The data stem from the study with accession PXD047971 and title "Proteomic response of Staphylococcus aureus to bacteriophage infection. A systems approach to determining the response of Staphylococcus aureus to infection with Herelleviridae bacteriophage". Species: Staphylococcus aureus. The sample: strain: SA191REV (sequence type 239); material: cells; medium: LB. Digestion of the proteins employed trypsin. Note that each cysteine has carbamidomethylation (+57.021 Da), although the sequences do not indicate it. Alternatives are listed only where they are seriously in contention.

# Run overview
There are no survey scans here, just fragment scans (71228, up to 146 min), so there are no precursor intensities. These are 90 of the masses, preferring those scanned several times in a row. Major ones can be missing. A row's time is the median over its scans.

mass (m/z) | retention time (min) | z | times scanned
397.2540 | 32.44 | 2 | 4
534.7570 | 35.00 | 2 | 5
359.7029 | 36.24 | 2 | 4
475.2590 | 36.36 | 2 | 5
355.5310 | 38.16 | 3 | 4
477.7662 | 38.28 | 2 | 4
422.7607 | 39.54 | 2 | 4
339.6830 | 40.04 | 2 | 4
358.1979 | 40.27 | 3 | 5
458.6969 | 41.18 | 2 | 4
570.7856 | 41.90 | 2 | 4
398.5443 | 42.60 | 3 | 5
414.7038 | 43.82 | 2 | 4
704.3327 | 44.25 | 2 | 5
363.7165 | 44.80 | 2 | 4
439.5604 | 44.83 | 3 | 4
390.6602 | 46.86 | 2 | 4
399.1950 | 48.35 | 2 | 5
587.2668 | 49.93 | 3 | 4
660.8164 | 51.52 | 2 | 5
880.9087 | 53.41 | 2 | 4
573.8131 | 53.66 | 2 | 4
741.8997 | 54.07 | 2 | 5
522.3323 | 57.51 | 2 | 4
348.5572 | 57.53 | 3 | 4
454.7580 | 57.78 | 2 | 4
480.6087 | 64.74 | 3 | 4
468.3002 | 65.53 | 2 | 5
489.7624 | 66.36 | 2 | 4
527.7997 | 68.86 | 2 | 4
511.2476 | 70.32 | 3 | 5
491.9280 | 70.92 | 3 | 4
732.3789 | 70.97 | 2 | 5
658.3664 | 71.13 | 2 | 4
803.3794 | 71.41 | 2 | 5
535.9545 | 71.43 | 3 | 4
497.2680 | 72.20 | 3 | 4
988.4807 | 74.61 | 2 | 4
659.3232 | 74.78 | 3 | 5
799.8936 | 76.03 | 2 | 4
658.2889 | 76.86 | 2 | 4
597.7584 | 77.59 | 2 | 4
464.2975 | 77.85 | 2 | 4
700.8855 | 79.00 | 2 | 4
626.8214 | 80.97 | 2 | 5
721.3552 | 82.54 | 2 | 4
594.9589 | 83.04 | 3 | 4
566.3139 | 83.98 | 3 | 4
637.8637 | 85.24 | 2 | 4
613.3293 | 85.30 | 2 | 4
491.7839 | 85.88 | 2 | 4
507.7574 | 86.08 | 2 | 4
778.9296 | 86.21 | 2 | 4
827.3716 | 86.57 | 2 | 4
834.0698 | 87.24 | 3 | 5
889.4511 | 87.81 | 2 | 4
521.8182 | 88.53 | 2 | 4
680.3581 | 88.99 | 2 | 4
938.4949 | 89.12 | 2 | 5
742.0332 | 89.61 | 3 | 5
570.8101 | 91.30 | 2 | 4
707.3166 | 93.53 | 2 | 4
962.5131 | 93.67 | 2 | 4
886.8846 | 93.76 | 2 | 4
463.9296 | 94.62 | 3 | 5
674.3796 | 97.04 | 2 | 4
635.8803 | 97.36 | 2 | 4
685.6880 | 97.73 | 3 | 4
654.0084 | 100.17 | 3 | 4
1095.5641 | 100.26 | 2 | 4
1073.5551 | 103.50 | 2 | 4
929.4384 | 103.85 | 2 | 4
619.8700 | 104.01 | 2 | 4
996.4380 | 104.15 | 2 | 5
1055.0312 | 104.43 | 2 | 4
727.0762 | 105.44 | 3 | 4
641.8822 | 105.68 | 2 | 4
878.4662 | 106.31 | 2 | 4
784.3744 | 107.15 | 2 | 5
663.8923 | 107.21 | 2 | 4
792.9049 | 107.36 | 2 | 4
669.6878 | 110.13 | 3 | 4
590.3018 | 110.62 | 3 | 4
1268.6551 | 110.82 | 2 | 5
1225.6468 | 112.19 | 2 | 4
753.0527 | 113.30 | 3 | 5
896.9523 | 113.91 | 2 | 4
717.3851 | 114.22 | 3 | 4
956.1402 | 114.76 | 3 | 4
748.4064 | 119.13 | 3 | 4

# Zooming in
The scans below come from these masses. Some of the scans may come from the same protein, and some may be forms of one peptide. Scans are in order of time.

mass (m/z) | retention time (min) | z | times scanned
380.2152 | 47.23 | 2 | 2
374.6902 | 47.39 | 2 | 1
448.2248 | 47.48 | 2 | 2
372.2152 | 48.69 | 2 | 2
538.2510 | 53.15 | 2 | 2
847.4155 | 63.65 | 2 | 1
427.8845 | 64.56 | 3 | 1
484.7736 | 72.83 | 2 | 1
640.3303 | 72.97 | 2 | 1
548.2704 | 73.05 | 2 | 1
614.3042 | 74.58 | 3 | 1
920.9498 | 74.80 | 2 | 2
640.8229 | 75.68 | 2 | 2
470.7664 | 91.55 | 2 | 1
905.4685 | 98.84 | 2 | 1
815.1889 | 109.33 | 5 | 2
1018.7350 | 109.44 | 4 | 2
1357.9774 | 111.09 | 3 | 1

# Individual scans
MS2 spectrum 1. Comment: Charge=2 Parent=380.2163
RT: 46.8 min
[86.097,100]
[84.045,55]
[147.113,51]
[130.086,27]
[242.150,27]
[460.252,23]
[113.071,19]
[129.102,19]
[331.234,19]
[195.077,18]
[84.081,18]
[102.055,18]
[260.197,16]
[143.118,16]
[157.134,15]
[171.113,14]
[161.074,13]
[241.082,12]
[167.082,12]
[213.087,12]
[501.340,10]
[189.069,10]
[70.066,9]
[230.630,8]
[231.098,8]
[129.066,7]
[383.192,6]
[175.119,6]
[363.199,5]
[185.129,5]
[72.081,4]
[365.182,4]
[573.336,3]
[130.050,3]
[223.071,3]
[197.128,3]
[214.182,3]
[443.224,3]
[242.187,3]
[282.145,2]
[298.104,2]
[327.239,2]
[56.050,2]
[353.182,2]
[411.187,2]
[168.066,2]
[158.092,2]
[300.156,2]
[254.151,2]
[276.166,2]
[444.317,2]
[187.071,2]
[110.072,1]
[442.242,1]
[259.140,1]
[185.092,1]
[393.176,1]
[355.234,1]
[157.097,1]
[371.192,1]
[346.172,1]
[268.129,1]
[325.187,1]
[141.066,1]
Leading candidate: EEGLAIK
P(correct): 99%
Close rivals: none close
Source protein: Dihydrolipoyl dehydrogenase (pdhD, P0A0E8)
Annotation: 147.11 y1, 260.20 y2, 331.23 y3, 444.32 y4, 501.34 y5, 129.10 y1-H2O, 130.09 y1-NH3, 242.19 y2-H2O, 241.08 b2-H2O, 298.10 b3-H2O, 411.19 b4-H2O, 102.06 a1, 231.10 a2, 143.12 GL-CO internal, 157.13 LA-CO internal, 171.11 GL internal, 185.13 LA internal, 187.07 EG internal, 242.15 GLA internal, 282.15 EGL-H2O internal, 300.16 EGL internal, 355.23 GLAI internal, 371.19 EGLA internal, 84.05 imm(E-H2O), 84.08 imm(K-NH3), 86.10 imm(L/I)

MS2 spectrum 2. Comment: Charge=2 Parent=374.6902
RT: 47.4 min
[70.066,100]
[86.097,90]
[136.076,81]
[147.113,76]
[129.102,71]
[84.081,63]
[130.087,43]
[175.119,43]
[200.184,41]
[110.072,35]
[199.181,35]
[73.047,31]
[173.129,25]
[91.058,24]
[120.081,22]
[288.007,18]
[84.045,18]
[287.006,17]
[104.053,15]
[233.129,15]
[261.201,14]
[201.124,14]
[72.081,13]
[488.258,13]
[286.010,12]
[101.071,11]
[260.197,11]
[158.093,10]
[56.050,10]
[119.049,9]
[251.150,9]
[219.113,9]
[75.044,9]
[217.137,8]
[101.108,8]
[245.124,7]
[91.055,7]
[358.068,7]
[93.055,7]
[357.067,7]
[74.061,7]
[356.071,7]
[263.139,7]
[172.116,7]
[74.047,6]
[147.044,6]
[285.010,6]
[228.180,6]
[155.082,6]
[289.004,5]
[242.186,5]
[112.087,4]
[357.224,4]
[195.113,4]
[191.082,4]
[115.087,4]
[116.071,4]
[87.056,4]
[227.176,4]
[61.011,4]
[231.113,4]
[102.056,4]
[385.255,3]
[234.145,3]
Leading candidate: unassigned

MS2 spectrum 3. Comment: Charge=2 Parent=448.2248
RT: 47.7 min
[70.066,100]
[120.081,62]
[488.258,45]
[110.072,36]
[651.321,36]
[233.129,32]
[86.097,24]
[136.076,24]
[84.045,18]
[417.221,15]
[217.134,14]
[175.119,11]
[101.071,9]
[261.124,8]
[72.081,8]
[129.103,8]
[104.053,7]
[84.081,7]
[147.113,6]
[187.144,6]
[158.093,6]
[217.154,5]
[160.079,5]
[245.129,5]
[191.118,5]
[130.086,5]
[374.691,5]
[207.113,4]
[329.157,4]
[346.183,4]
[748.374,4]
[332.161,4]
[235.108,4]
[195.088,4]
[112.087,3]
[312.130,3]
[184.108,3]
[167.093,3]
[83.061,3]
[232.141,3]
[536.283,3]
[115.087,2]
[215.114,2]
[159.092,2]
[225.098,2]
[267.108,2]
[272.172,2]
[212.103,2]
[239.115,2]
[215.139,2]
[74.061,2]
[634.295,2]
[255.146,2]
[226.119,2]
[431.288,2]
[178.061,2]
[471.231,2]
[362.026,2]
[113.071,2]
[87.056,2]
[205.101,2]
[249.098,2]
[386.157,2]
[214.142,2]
Leading candidate: FPYAANGR
P(correct): 99%
Close rivals: none close
Source protein: Dihydrolipoyl dehydrogenase (pdhD, P0A0E8)
Annotation: 175.12 y1, 232.14 y2, 346.18 y3, 417.22 y4, 488.26 y5, 651.32 y6, 748.37 y7, 374.69 y7++, 245.13 b2, 158.09 y1-NH3, 215.11 y2-NH3, 329.16 y3-NH3, 471.23 y5-NH3, 634.30 y6-NH3, 217.13 a2, 207.11 YA-CO internal, 233.13 PY-CO internal, 235.11 YA internal, 261.12 PY internal, 332.16 PYA internal, 70.07 imm(P), 87.06 imm(N), 112.09 imm(R-NH3), 120.08 imm(F), 136.08 imm(Y)

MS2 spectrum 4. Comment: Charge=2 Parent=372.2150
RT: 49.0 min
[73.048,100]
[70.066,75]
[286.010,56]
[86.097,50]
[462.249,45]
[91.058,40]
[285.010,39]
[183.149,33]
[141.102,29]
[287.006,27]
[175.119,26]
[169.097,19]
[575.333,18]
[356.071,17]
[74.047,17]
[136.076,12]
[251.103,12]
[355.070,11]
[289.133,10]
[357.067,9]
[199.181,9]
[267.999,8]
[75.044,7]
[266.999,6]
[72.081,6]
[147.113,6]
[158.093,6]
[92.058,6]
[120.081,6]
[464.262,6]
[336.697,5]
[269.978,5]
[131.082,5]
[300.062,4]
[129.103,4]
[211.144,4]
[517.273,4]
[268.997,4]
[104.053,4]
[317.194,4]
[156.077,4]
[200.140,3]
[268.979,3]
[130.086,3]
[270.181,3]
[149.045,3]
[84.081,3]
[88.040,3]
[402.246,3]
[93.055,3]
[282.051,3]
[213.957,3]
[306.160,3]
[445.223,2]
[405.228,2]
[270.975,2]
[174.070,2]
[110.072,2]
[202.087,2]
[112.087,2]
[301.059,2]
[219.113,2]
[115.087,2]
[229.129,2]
Leading candidate: APIGVMR
P(correct): 99%
Close rivals: none close
Source protein: Phosphatidylglycerol lysyltransferase (mprF, Q9AIV3)
Annotation: 175.12 y1, 306.16 y2, 405.23 y3, 462.25 y4, 575.33 y5, 336.70 y6++, 169.10 b2, 158.09 y1-NH3, 289.13 y2-NH3, 445.22 y4-NH3, 141.10 a2, 270.18 IGV internal, 70.07 imm(P), 72.08 imm(V), 86.10 imm(L/I), 104.05 imm(M), 112.09 imm(R-NH3)

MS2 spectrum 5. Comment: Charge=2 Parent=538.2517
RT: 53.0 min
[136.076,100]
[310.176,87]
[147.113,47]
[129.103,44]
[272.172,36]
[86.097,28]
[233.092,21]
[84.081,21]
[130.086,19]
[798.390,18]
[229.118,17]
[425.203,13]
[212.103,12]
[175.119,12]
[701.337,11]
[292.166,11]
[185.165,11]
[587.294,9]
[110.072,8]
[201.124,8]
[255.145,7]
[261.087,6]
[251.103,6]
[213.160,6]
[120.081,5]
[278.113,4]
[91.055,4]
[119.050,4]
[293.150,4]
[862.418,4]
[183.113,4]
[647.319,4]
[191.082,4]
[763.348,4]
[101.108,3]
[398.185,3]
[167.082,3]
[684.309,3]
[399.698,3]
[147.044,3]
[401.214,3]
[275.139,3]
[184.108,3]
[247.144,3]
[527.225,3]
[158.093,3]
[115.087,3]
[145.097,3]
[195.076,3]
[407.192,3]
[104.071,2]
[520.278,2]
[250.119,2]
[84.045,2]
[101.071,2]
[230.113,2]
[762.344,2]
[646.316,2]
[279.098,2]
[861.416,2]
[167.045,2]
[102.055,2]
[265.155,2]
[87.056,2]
Leading candidate: YNPNWEPR
P(correct): 99%
Close rivals: none close
Source protein: Phosphatidylglycerol lysyltransferase (mprF, Q9AIV3)
Annotation: 175.12 y1, 272.17 y2, 401.21 y3, 587.29 y4, 701.34 y5, 798.39 y6, 399.70 y6++, 278.11 b2, 158.09 y1-NH3, 255.15 y2-NH3, 684.31 y5-NH3, 261.09 b2-NH3, 250.12 a2, 398.19 PNW internal, 527.23 PNWE internal, 84.05 imm(E-H2O), 87.06 imm(N), 102.06 imm(E), 136.08 imm(Y)

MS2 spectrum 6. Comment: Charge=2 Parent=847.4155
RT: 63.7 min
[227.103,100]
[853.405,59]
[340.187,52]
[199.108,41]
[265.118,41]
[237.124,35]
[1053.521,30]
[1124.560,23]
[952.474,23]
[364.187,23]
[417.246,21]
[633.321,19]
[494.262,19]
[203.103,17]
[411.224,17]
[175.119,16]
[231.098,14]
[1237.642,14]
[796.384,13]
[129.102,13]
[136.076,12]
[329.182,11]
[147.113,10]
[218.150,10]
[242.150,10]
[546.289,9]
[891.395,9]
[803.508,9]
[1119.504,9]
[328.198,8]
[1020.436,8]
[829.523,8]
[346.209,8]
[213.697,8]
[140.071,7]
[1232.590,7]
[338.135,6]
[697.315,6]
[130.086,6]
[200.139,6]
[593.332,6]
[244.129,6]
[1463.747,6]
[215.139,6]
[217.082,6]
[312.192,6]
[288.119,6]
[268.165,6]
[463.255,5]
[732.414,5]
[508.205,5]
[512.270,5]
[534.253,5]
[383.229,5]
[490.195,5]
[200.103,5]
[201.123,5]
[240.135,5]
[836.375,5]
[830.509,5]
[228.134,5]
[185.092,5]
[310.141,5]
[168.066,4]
Leading candidate: TEPELATVGYSEAQAK
P(correct): 99%
Close rivals: none close
Source protein: Dihydrolipoyl dehydrogenase (pdhD, P0A0E8)
Annotation: 147.11 y1, 218.15 y2, 346.21 y3, 417.25 y4, 546.29 y5, 633.32 y6, 796.38 y7, 853.41 y8, 952.47 y9, 1053.52 y10, 1124.56 y11, 1237.64 y12, 1463.75 y14, 231.10 b2, 129.10 y1-H2O, 130.09 y1-NH3, 200.14 y2-H2O, 201.12 y2-NH3, 328.20 y3-H2O, 329.18 y3-NH3, 836.38 y8-NH3, 310.14 b3-H2O, 203.10 a2, 288.12 SEA internal, 340.19 PEL internal, 411.22 PELA internal, 512.27 PELAT internal, 136.08 imm(Y)

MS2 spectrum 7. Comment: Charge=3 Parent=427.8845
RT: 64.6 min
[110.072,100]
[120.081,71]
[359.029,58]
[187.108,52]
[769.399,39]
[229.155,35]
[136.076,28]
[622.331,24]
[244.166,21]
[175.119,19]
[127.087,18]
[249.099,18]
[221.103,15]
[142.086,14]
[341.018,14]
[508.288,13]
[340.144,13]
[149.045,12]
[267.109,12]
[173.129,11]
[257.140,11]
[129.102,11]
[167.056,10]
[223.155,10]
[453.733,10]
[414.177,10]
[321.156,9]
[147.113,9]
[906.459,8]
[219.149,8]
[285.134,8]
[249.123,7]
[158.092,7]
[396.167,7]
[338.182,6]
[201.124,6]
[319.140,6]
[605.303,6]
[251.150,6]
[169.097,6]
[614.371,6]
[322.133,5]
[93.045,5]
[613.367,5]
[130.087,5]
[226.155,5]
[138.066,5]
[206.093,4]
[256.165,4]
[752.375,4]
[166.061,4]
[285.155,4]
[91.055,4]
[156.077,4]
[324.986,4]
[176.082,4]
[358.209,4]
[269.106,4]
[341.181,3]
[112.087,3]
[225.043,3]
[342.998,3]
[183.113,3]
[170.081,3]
Leading candidate: VFEHFNGLYR
P(correct): 99%
Close rivals: none close
Source protein: Phosphatidylglycerol lysyltransferase (mprF, Q9AIV3)
Annotation: 175.12 y1, 338.18 y2, 508.29 y4, 622.33 y5, 769.40 y6, 906.46 y7, 453.73 y7++, 158.09 y1-NH3, 321.16 y2-NH3, 605.30 y5-NH3, 752.38 y6-NH3, 219.15 a2, 249.10 EH-H2O internal, 257.14 HF-CO internal, 267.11 EH internal, 285.13 HF internal, 285.16 NGL internal, 319.14 FNG internal, 396.17 FEH-H2O internal, 414.18 FEH internal, 110.07 imm(H), 112.09 imm(R-NH3), 120.08 imm(F), 136.08 imm(Y)

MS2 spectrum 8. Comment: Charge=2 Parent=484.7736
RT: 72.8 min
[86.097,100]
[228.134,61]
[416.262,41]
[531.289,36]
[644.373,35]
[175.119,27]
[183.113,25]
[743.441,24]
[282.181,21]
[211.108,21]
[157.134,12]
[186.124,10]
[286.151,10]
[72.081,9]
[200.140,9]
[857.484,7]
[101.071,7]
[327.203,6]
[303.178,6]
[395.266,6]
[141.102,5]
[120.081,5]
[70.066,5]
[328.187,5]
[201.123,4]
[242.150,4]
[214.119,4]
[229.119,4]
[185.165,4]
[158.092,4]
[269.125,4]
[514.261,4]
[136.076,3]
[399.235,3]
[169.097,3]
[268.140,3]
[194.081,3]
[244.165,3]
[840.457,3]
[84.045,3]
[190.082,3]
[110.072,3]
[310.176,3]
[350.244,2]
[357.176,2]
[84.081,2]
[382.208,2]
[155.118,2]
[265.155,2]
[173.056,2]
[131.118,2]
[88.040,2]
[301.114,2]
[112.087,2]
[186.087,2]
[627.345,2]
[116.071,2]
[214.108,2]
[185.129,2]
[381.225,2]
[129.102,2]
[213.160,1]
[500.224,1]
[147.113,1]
Leading candidate: no confident match

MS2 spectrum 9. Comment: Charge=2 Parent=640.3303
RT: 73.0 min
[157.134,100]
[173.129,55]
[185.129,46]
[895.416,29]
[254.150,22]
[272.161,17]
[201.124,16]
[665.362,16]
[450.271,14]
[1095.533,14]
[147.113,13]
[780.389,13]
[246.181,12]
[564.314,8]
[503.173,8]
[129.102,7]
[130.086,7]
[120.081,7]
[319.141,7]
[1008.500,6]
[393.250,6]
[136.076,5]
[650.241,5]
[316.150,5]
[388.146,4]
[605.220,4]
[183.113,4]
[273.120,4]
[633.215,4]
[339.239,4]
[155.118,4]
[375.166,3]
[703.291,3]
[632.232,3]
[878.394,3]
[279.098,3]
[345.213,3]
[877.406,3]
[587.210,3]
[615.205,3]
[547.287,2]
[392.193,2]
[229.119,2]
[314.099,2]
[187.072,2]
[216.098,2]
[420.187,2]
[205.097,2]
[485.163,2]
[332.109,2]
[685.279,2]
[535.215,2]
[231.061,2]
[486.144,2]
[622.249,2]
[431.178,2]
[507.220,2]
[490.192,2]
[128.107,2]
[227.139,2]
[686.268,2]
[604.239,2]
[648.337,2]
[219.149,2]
Leading candidate: ALSLDDTNGFVK
P(correct): 99%
Close rivals: none close
Source protein: Dihydrolipoyl dehydrogenase (pdhD, P0A0E8)
Annotation: 147.11 y1, 246.18 y2, 393.25 y3, 450.27 y4, 564.31 y5, 665.36 y6, 780.39 y7, 895.42 y8, 1008.50 y9, 1095.53 y10, 185.13 b2, 272.16 b3, 129.10 y1-H2O, 130.09 y1-NH3, 547.29 y5-NH3, 648.34 y6-NH3, 877.41 y8-H2O, 878.39 y8-NH3, 254.15 b3-H2O, 157.13 a2, 173.13 LS-CO internal, 183.11 LS-H2O internal, 201.12 LS internal, 205.10 GF internal, 216.10 TN internal, 229.12 LD internal, 231.06 DD internal, 273.12 TNG internal, 314.10 DDT-H2O internal, 316.15 SLD internal, 319.14 NGF internal, 332.11 DDT internal, 388.15 DTNG internal, 420.19 TNGF internal, 431.18 SLDD internal, 120.08 imm(F)

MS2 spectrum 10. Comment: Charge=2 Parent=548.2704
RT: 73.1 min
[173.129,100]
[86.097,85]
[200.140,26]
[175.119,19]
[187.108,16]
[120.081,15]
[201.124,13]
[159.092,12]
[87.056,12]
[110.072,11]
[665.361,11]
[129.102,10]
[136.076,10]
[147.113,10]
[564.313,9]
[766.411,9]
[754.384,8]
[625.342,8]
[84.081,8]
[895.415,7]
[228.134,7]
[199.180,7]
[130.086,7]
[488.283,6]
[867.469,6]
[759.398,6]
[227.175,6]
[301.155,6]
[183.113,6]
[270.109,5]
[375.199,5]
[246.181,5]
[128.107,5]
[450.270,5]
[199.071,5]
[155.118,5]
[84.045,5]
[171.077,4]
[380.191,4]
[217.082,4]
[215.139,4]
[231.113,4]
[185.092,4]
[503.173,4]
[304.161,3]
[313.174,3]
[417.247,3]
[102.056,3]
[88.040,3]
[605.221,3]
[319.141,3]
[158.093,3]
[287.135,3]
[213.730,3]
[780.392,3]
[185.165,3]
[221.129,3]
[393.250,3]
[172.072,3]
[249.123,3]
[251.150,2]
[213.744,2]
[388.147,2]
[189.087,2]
Relative to scan 9, the neutral mass is about 184.12 Da lighter. The peaks in common include that scan's y1, y2, y3, y4, y5, y6, y7 and y8.
Leading candidate: SLDDTNGFVK
P(correct): 99%
Close rivals: none close
Source protein: Dihydrolipoyl dehydrogenase (pdhD, P0A0E8)
Annotation: 147.11 y1, 246.18 y2, 393.25 y3, 450.27 y4, 564.31 y5, 665.36 y6, 780.39 y7, 895.42 y8, 201.12 b2, 129.10 y1-H2O, 130.09 y1-NH3, 183.11 b2-H2O, 173.13 a2, 172.07 NG internal, 189.09 DT-CO internal, 199.07 DT-H2O internal, 217.08 DT internal, 319.14 NGF internal, 388.15 DTNG internal, 84.08 imm(K-NH3), 86.10 imm(L/I), 87.06 imm(N), 88.04 imm(D), 120.08 imm(F)

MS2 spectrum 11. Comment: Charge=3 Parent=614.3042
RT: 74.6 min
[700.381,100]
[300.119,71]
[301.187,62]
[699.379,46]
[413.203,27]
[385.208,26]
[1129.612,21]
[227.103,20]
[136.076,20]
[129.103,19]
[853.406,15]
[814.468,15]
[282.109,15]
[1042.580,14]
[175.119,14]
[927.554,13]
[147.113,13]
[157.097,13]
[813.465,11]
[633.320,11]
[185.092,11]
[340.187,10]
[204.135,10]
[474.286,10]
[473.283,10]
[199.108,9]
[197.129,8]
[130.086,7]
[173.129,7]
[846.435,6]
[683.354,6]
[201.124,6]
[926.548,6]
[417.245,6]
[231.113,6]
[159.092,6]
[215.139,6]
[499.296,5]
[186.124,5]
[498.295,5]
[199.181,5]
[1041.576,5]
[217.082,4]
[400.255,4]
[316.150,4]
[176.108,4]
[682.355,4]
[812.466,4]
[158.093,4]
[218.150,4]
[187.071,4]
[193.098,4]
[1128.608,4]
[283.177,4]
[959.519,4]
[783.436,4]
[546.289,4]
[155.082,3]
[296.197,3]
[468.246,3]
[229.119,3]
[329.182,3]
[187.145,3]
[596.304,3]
Against scan 6, this peptide measures about 147.07 Da heavier. Shared peaks include that scan's y1, y2, y4, y5, y6 and y8.
Leading candidate: FTEPELATVGYSEAQAK
P(correct): 90%
Close rivals: none close
Source protein: Dihydrolipoyl dehydrogenase (pdhD, P0A0E8)
Annotation: 147.11 y1, 218.15 y2, 417.25 y4, 546.29 y5, 633.32 y6, 853.41 y8, 129.10 y1-H2O, 130.09 y1-NH3, 201.12 y2-NH3, 329.18 y3-NH3, 231.11 b2-H2O, 136.08 imm(Y)

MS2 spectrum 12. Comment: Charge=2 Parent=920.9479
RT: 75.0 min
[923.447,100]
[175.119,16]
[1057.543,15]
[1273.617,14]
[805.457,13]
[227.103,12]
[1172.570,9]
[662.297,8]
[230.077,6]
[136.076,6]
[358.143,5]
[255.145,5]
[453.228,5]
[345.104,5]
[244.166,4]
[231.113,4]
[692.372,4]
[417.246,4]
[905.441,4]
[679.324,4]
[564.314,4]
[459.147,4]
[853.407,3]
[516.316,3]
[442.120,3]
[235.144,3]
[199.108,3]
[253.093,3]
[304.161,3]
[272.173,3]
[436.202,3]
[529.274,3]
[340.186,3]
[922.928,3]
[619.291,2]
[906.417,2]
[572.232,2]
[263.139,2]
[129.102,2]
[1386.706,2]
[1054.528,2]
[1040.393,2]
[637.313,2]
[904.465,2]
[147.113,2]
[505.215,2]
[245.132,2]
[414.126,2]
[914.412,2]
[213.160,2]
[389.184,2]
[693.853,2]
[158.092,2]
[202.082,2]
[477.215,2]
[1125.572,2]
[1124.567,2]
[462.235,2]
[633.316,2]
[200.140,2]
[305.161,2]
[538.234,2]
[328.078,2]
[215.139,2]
Same neutral mass as scan 11, at another charge and at about the same time. Recurring here: that scan's y1, y4, y6 and y8.
Leading candidate: FTEPELATVGYSEAQAK
P(correct): 70%
Close rivals: none close
Source protein: Dihydrolipoyl dehydrogenase (pdhD, P0A0E8), if the peptide is right
Annotation: 147.11 y1, 417.25 y4, 633.32 y6, 853.41 y8, 1124.57 y11, 129.10 y1-H2O, 200.14 y2-H2O, 231.11 b2-H2O, 136.08 imm(Y), 1125.57 y11 13C

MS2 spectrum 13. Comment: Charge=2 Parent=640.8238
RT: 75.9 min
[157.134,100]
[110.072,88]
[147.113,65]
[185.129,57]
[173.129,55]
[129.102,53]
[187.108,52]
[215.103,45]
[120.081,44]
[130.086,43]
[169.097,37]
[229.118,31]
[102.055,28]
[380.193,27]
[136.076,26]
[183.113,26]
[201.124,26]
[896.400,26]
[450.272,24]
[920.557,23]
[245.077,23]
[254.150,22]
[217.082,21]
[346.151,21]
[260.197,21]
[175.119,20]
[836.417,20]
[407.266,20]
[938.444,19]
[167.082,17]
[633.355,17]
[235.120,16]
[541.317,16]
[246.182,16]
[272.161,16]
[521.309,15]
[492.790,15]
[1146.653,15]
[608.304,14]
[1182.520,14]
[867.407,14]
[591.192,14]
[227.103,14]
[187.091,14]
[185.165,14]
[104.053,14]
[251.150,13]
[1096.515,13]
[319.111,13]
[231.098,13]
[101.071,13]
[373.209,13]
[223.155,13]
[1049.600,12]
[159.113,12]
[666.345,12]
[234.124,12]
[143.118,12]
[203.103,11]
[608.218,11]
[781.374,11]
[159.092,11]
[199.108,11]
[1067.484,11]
Against scan 9, this peptide measures about 0.99 Da heavier. Shared peaks include that scan's b2, b3, y1, y2 and y4. Shifted by that mass: scan 9's y6 to 666.35, y7 to 781.37, y8 to 896.40, y10 to 1096.52.
Leading candidate: ALSLDDTN[Deamidated]GFVK
P(correct): 98%
Close rivals: none close
Source protein: Dihydrolipoyl dehydrogenase (pdhD, P0A0E8)
Annotation: 147.11 y1, 246.18 y2, 450.27 y4, 666.35 y6, 781.37 y7, 896.40 y8, 1096.52 y10, 185.13 b2, 272.16 b3, 129.10 y1-H2O, 130.09 y1-NH3, 254.15 b3-H2O, 157.13 a2, 120.08 imm(F)

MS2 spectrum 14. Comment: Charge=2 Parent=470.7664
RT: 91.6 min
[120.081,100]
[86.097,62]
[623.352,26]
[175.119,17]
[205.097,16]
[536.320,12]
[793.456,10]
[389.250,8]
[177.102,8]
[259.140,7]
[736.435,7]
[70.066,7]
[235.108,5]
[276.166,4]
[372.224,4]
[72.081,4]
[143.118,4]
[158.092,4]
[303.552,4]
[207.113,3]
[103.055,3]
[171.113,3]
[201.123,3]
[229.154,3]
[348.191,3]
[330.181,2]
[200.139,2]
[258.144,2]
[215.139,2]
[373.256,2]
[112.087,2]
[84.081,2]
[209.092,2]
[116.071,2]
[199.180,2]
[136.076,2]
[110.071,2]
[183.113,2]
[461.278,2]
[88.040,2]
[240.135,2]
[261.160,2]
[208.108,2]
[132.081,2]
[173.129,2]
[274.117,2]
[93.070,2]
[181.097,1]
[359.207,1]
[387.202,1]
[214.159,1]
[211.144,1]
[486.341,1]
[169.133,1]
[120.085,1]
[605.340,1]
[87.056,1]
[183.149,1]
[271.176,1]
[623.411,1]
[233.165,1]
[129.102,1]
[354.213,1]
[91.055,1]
Leading candidate: FGLSFLTR
P(correct): 99%
Close rivals: none close
Source protein: Bifunctional metallophosphatase/5'-nucleotidase (TMSFP482_09130, A0A5S9ETT7)
Annotation: 175.12 y1, 276.17 y2, 389.25 y3, 536.32 y4, 623.35 y5, 736.44 y6, 793.46 y7, 205.10 b2, 158.09 y1-NH3, 259.14 y2-NH3, 372.22 y3-NH3, 605.34 y5-H2O, 387.20 b4-H2O, 177.10 a2, 143.12 GL-CO internal, 171.11 GL internal, 173.13 LS-CO internal, 183.11 LS-H2O internal, 201.12 LS internal, 207.11 SF-CO internal, 215.14 LT internal, 233.17 FL-CO internal, 235.11 SF internal, 240.14 GLS-H2O internal, 258.14 GLS internal, 261.16 FL internal, 330.18 LSF-H2O internal, 348.19 LSF internal, 461.28 LSFL internal, 86.10 imm(L/I), 112.09 imm(R-NH3), 120.08 imm(F)

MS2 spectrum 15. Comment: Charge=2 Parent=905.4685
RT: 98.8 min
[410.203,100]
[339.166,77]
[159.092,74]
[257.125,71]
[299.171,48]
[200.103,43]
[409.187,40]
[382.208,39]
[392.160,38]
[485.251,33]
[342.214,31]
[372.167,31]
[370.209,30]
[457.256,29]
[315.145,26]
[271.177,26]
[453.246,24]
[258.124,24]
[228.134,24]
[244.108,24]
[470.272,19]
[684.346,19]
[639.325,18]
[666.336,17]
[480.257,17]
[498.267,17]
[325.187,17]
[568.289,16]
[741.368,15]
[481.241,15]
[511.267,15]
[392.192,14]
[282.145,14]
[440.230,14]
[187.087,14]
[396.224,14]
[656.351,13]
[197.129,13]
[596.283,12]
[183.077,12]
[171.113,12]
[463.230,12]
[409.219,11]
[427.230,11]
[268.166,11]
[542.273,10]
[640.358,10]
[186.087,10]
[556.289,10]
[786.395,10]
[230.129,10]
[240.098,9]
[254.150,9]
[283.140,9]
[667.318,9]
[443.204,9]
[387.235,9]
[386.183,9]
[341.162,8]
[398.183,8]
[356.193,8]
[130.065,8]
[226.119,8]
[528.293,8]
Leading candidate: LGEEAIIDLTQFSTSGK isolated at M+1
P(correct): 30%
Close rivals: none close
Source protein: Phosphatidylglycerol lysyltransferase (mprF, Q9AIV3), if the peptide is right
Annotation: 542.27 y10++, 171.11 b2, 282.15 b3-H2O

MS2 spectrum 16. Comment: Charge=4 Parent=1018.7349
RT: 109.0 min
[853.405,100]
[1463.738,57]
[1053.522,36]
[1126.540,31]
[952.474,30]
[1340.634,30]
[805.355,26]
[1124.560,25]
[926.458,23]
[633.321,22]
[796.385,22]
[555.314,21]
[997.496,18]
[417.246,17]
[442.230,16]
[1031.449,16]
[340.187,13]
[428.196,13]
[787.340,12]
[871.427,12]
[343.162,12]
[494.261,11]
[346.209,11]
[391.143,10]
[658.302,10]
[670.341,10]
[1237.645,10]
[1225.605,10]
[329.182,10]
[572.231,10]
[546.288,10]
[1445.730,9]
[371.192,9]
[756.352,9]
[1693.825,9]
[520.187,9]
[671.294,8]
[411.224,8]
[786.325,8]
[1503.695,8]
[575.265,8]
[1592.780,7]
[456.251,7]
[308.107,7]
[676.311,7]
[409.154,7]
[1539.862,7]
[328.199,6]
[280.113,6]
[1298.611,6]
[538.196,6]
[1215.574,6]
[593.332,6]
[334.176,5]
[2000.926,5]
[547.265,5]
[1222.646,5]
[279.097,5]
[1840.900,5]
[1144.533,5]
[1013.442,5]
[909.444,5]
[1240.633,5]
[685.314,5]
Relative to scan 11, this peptide measures about 2231.02 Da heavier. Recurring here: that scan's y4, y5, y6 and y8.
Leading candidate: VAAEAIDGQAAEVDYIGMPAVCFTEPELATVGYSEAQAK
P(correct): 99%
Close rivals: none close
Source protein: Dihydrolipoyl dehydrogenase (pdhD, P0A0E8)
Annotation: 346.21 y3, 417.25 y4, 546.29 y5, 633.32 y6, 796.39 y7, 853.41 y8, 952.47 y9, 1053.52 y10, 1124.56 y11, 1237.65 y12, 1463.74 y14, 1592.78 y15, 1693.83 y16, 1840.90 y17, 2000.93 y18, 371.19 b4, 442.23 b5, 555.31 b6, 670.34 b7, 926.46 b10, 997.50 b11, 1126.54 b12, 1225.61 b13, 1340.63 b14, 1503.70 b15, 328.20 y3-H2O, 329.18 y3-NH3, 1445.73 y14-H2O, 279.10 DY internal, 280.11 CF-CO internal, 308.11 CF internal, 334.18 YIG internal, 340.19 PEL internal, 343.16 AAEA internal, 391.14 CFT-H2O internal, 409.15 CFT internal, 411.22 PELA internal, 428.20 PAVC internal, 538.20 CFTE internal, 575.27 PAVCF internal, 676.31 PAVCFT internal

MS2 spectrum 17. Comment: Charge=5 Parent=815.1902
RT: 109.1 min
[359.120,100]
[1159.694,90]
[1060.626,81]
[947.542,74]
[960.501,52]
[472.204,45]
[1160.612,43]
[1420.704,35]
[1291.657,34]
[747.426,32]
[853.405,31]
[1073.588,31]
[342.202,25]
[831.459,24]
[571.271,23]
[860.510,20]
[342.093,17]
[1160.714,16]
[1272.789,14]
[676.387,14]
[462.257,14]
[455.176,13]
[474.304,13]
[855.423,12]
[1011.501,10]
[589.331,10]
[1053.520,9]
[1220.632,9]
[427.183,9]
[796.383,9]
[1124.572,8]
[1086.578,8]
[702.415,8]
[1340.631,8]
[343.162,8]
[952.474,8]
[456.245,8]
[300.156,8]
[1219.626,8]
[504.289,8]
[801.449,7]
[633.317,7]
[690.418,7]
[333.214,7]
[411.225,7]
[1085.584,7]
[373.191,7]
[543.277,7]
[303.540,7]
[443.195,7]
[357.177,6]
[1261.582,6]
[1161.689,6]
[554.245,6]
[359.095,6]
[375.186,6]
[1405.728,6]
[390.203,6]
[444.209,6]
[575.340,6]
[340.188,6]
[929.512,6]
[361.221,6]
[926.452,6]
The same neutral mass as scan 16, in a different charge state and at about the same time. Recurring here: scan 16's b10, b14, y6, y7, y8, y9, y10 and y11.
Leading candidate: VAAEAIDGQAAEVDYIGMPAVCFTEPELATVGYSEAQAK
P(correct): 60%
Close rivals: none close
Source protein: Dihydrolipoyl dehydrogenase (pdhD, P0A0E8), if the peptide is right
Annotation: 633.32 y6, 796.38 y7, 853.41 y8, 952.47 y9, 1053.52 y10, 1124.57 y11, 855.42 b9, 926.45 b10, 1340.63 b14, 1219.63 y12-H2O, 1220.63 y12-H2O 13C

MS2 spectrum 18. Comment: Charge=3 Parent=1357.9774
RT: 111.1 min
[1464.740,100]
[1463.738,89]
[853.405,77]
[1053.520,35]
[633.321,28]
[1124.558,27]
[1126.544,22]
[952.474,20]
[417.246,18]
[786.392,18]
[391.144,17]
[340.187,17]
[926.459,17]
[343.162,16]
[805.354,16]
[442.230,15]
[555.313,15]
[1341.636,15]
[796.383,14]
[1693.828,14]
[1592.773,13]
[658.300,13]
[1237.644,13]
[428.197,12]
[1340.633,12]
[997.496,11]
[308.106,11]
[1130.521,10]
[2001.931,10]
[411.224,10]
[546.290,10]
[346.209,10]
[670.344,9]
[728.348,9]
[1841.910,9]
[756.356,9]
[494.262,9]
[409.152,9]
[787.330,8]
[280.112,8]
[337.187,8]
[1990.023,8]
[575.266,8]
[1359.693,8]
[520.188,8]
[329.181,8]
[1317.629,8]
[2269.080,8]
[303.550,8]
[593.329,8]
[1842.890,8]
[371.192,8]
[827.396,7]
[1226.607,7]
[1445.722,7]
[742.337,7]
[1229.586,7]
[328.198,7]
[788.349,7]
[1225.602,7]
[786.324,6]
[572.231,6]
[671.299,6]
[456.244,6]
Same neutral mass as scan 16, in a different charge state, but 2 min later. Shared peaks include that scan's y8, y9, y10, y11, y12, y14, y15 and y16.
Leading candidate: VAAEAIDGQAAEVDYIGMPAVCFTEPELATVGYSEAQAK
P(correct): 99%
Close rivals: none close
Source protein: Dihydrolipoyl dehydrogenase (pdhD, P0A0E8)
Annotation: 346.21 y3, 417.25 y4, 546.29 y5, 633.32 y6, 796.38 y7, 853.41 y8, 952.47 y9, 1053.52 y10, 1124.56 y11, 1237.64 y12, 1463.74 y14, 1592.77 y15, 1693.83 y16, 371.19 b4, 442.23 b5, 555.31 b6, 670.34 b7, 926.46 b10, 997.50 b11, 1126.54 b12, 1225.60 b13, 1340.63 b14, 328.20 y3-H2O, 329.18 y3-NH3, 1445.72 y14-H2O, 280.11 CF-CO internal, 308.11 CF internal, 340.19 PEL internal, 343.16 AAEA internal, 391.14 CFT-H2O internal, 409.15 CFT internal, 411.22 PELA internal, 428.20 PAVC internal, 575.27 PAVCF internal, 1226.61 b13 13C, 1341.64 b14 13C, 1464.74 y14 13C

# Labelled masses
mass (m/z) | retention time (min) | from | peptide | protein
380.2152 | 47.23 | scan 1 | EEGLAIK | pdhD
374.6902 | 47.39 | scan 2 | unlabelled | -
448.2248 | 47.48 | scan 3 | FPYAANGR | pdhD
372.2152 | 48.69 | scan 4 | APIGVMR | mprF
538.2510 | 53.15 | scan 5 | YNPNWEPR | mprF
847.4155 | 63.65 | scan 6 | TEPELATVGYSEAQAK | pdhD
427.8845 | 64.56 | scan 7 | VFEHFNGLYR | mprF
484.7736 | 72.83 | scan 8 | unlabelled | -
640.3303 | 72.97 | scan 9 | ALSLDDTNGFVK | pdhD
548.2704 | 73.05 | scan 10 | SLDDTNGFVK | pdhD
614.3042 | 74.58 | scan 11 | FTEPELATVGYSEAQAK | pdhD
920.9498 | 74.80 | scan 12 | FTEPELATVGYSEAQAK (uncertain) | pdhD, if the peptide is right
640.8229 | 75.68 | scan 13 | ALSLDDTN[Deamidated]GFVK | pdhD
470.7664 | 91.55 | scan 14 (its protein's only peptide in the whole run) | FGLSFLTR | Bifunctional metallophosphatase/5'-nucleotidase (A0A5S9ETT7) (rests on one peptide)
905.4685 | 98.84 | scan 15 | LGEEAIIDLTQFSTSGK isolated at M+1 (only a guess) | mprF, if the peptide is right
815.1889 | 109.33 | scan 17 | VAAEAIDGQAAEVDYIGMPAVCFTEPELATVGYSEAQAK (uncertain) | pdhD, if the peptide is right
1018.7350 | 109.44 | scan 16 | VAAEAIDGQAAEVDYIGMPAVCFTEPELATVGYSEAQAK | pdhD
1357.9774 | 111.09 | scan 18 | VAAEAIDGQAAEVDYIGMPAVCFTEPELATVGYSEAQAK | pdhD

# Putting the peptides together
- Scans 1, 3, 6, 9, 10, 11, 13, 16 and 18: 7 peptides of Dihydrolipoyl dehydrogenase (pdhD, P0A0E8). These scans cover residues 331-376 and 380-399 of its 468 residues. Scans 12 and 17 may belong here too.
- Scans 4, 5 and 7: 3 peptides of Phosphatidylglycerol lysyltransferase (mprF, Q9AIV3). These scans cover residues 701-707, 789-798 and 809-816 of its 840 residues. Scan 15 may belong here too.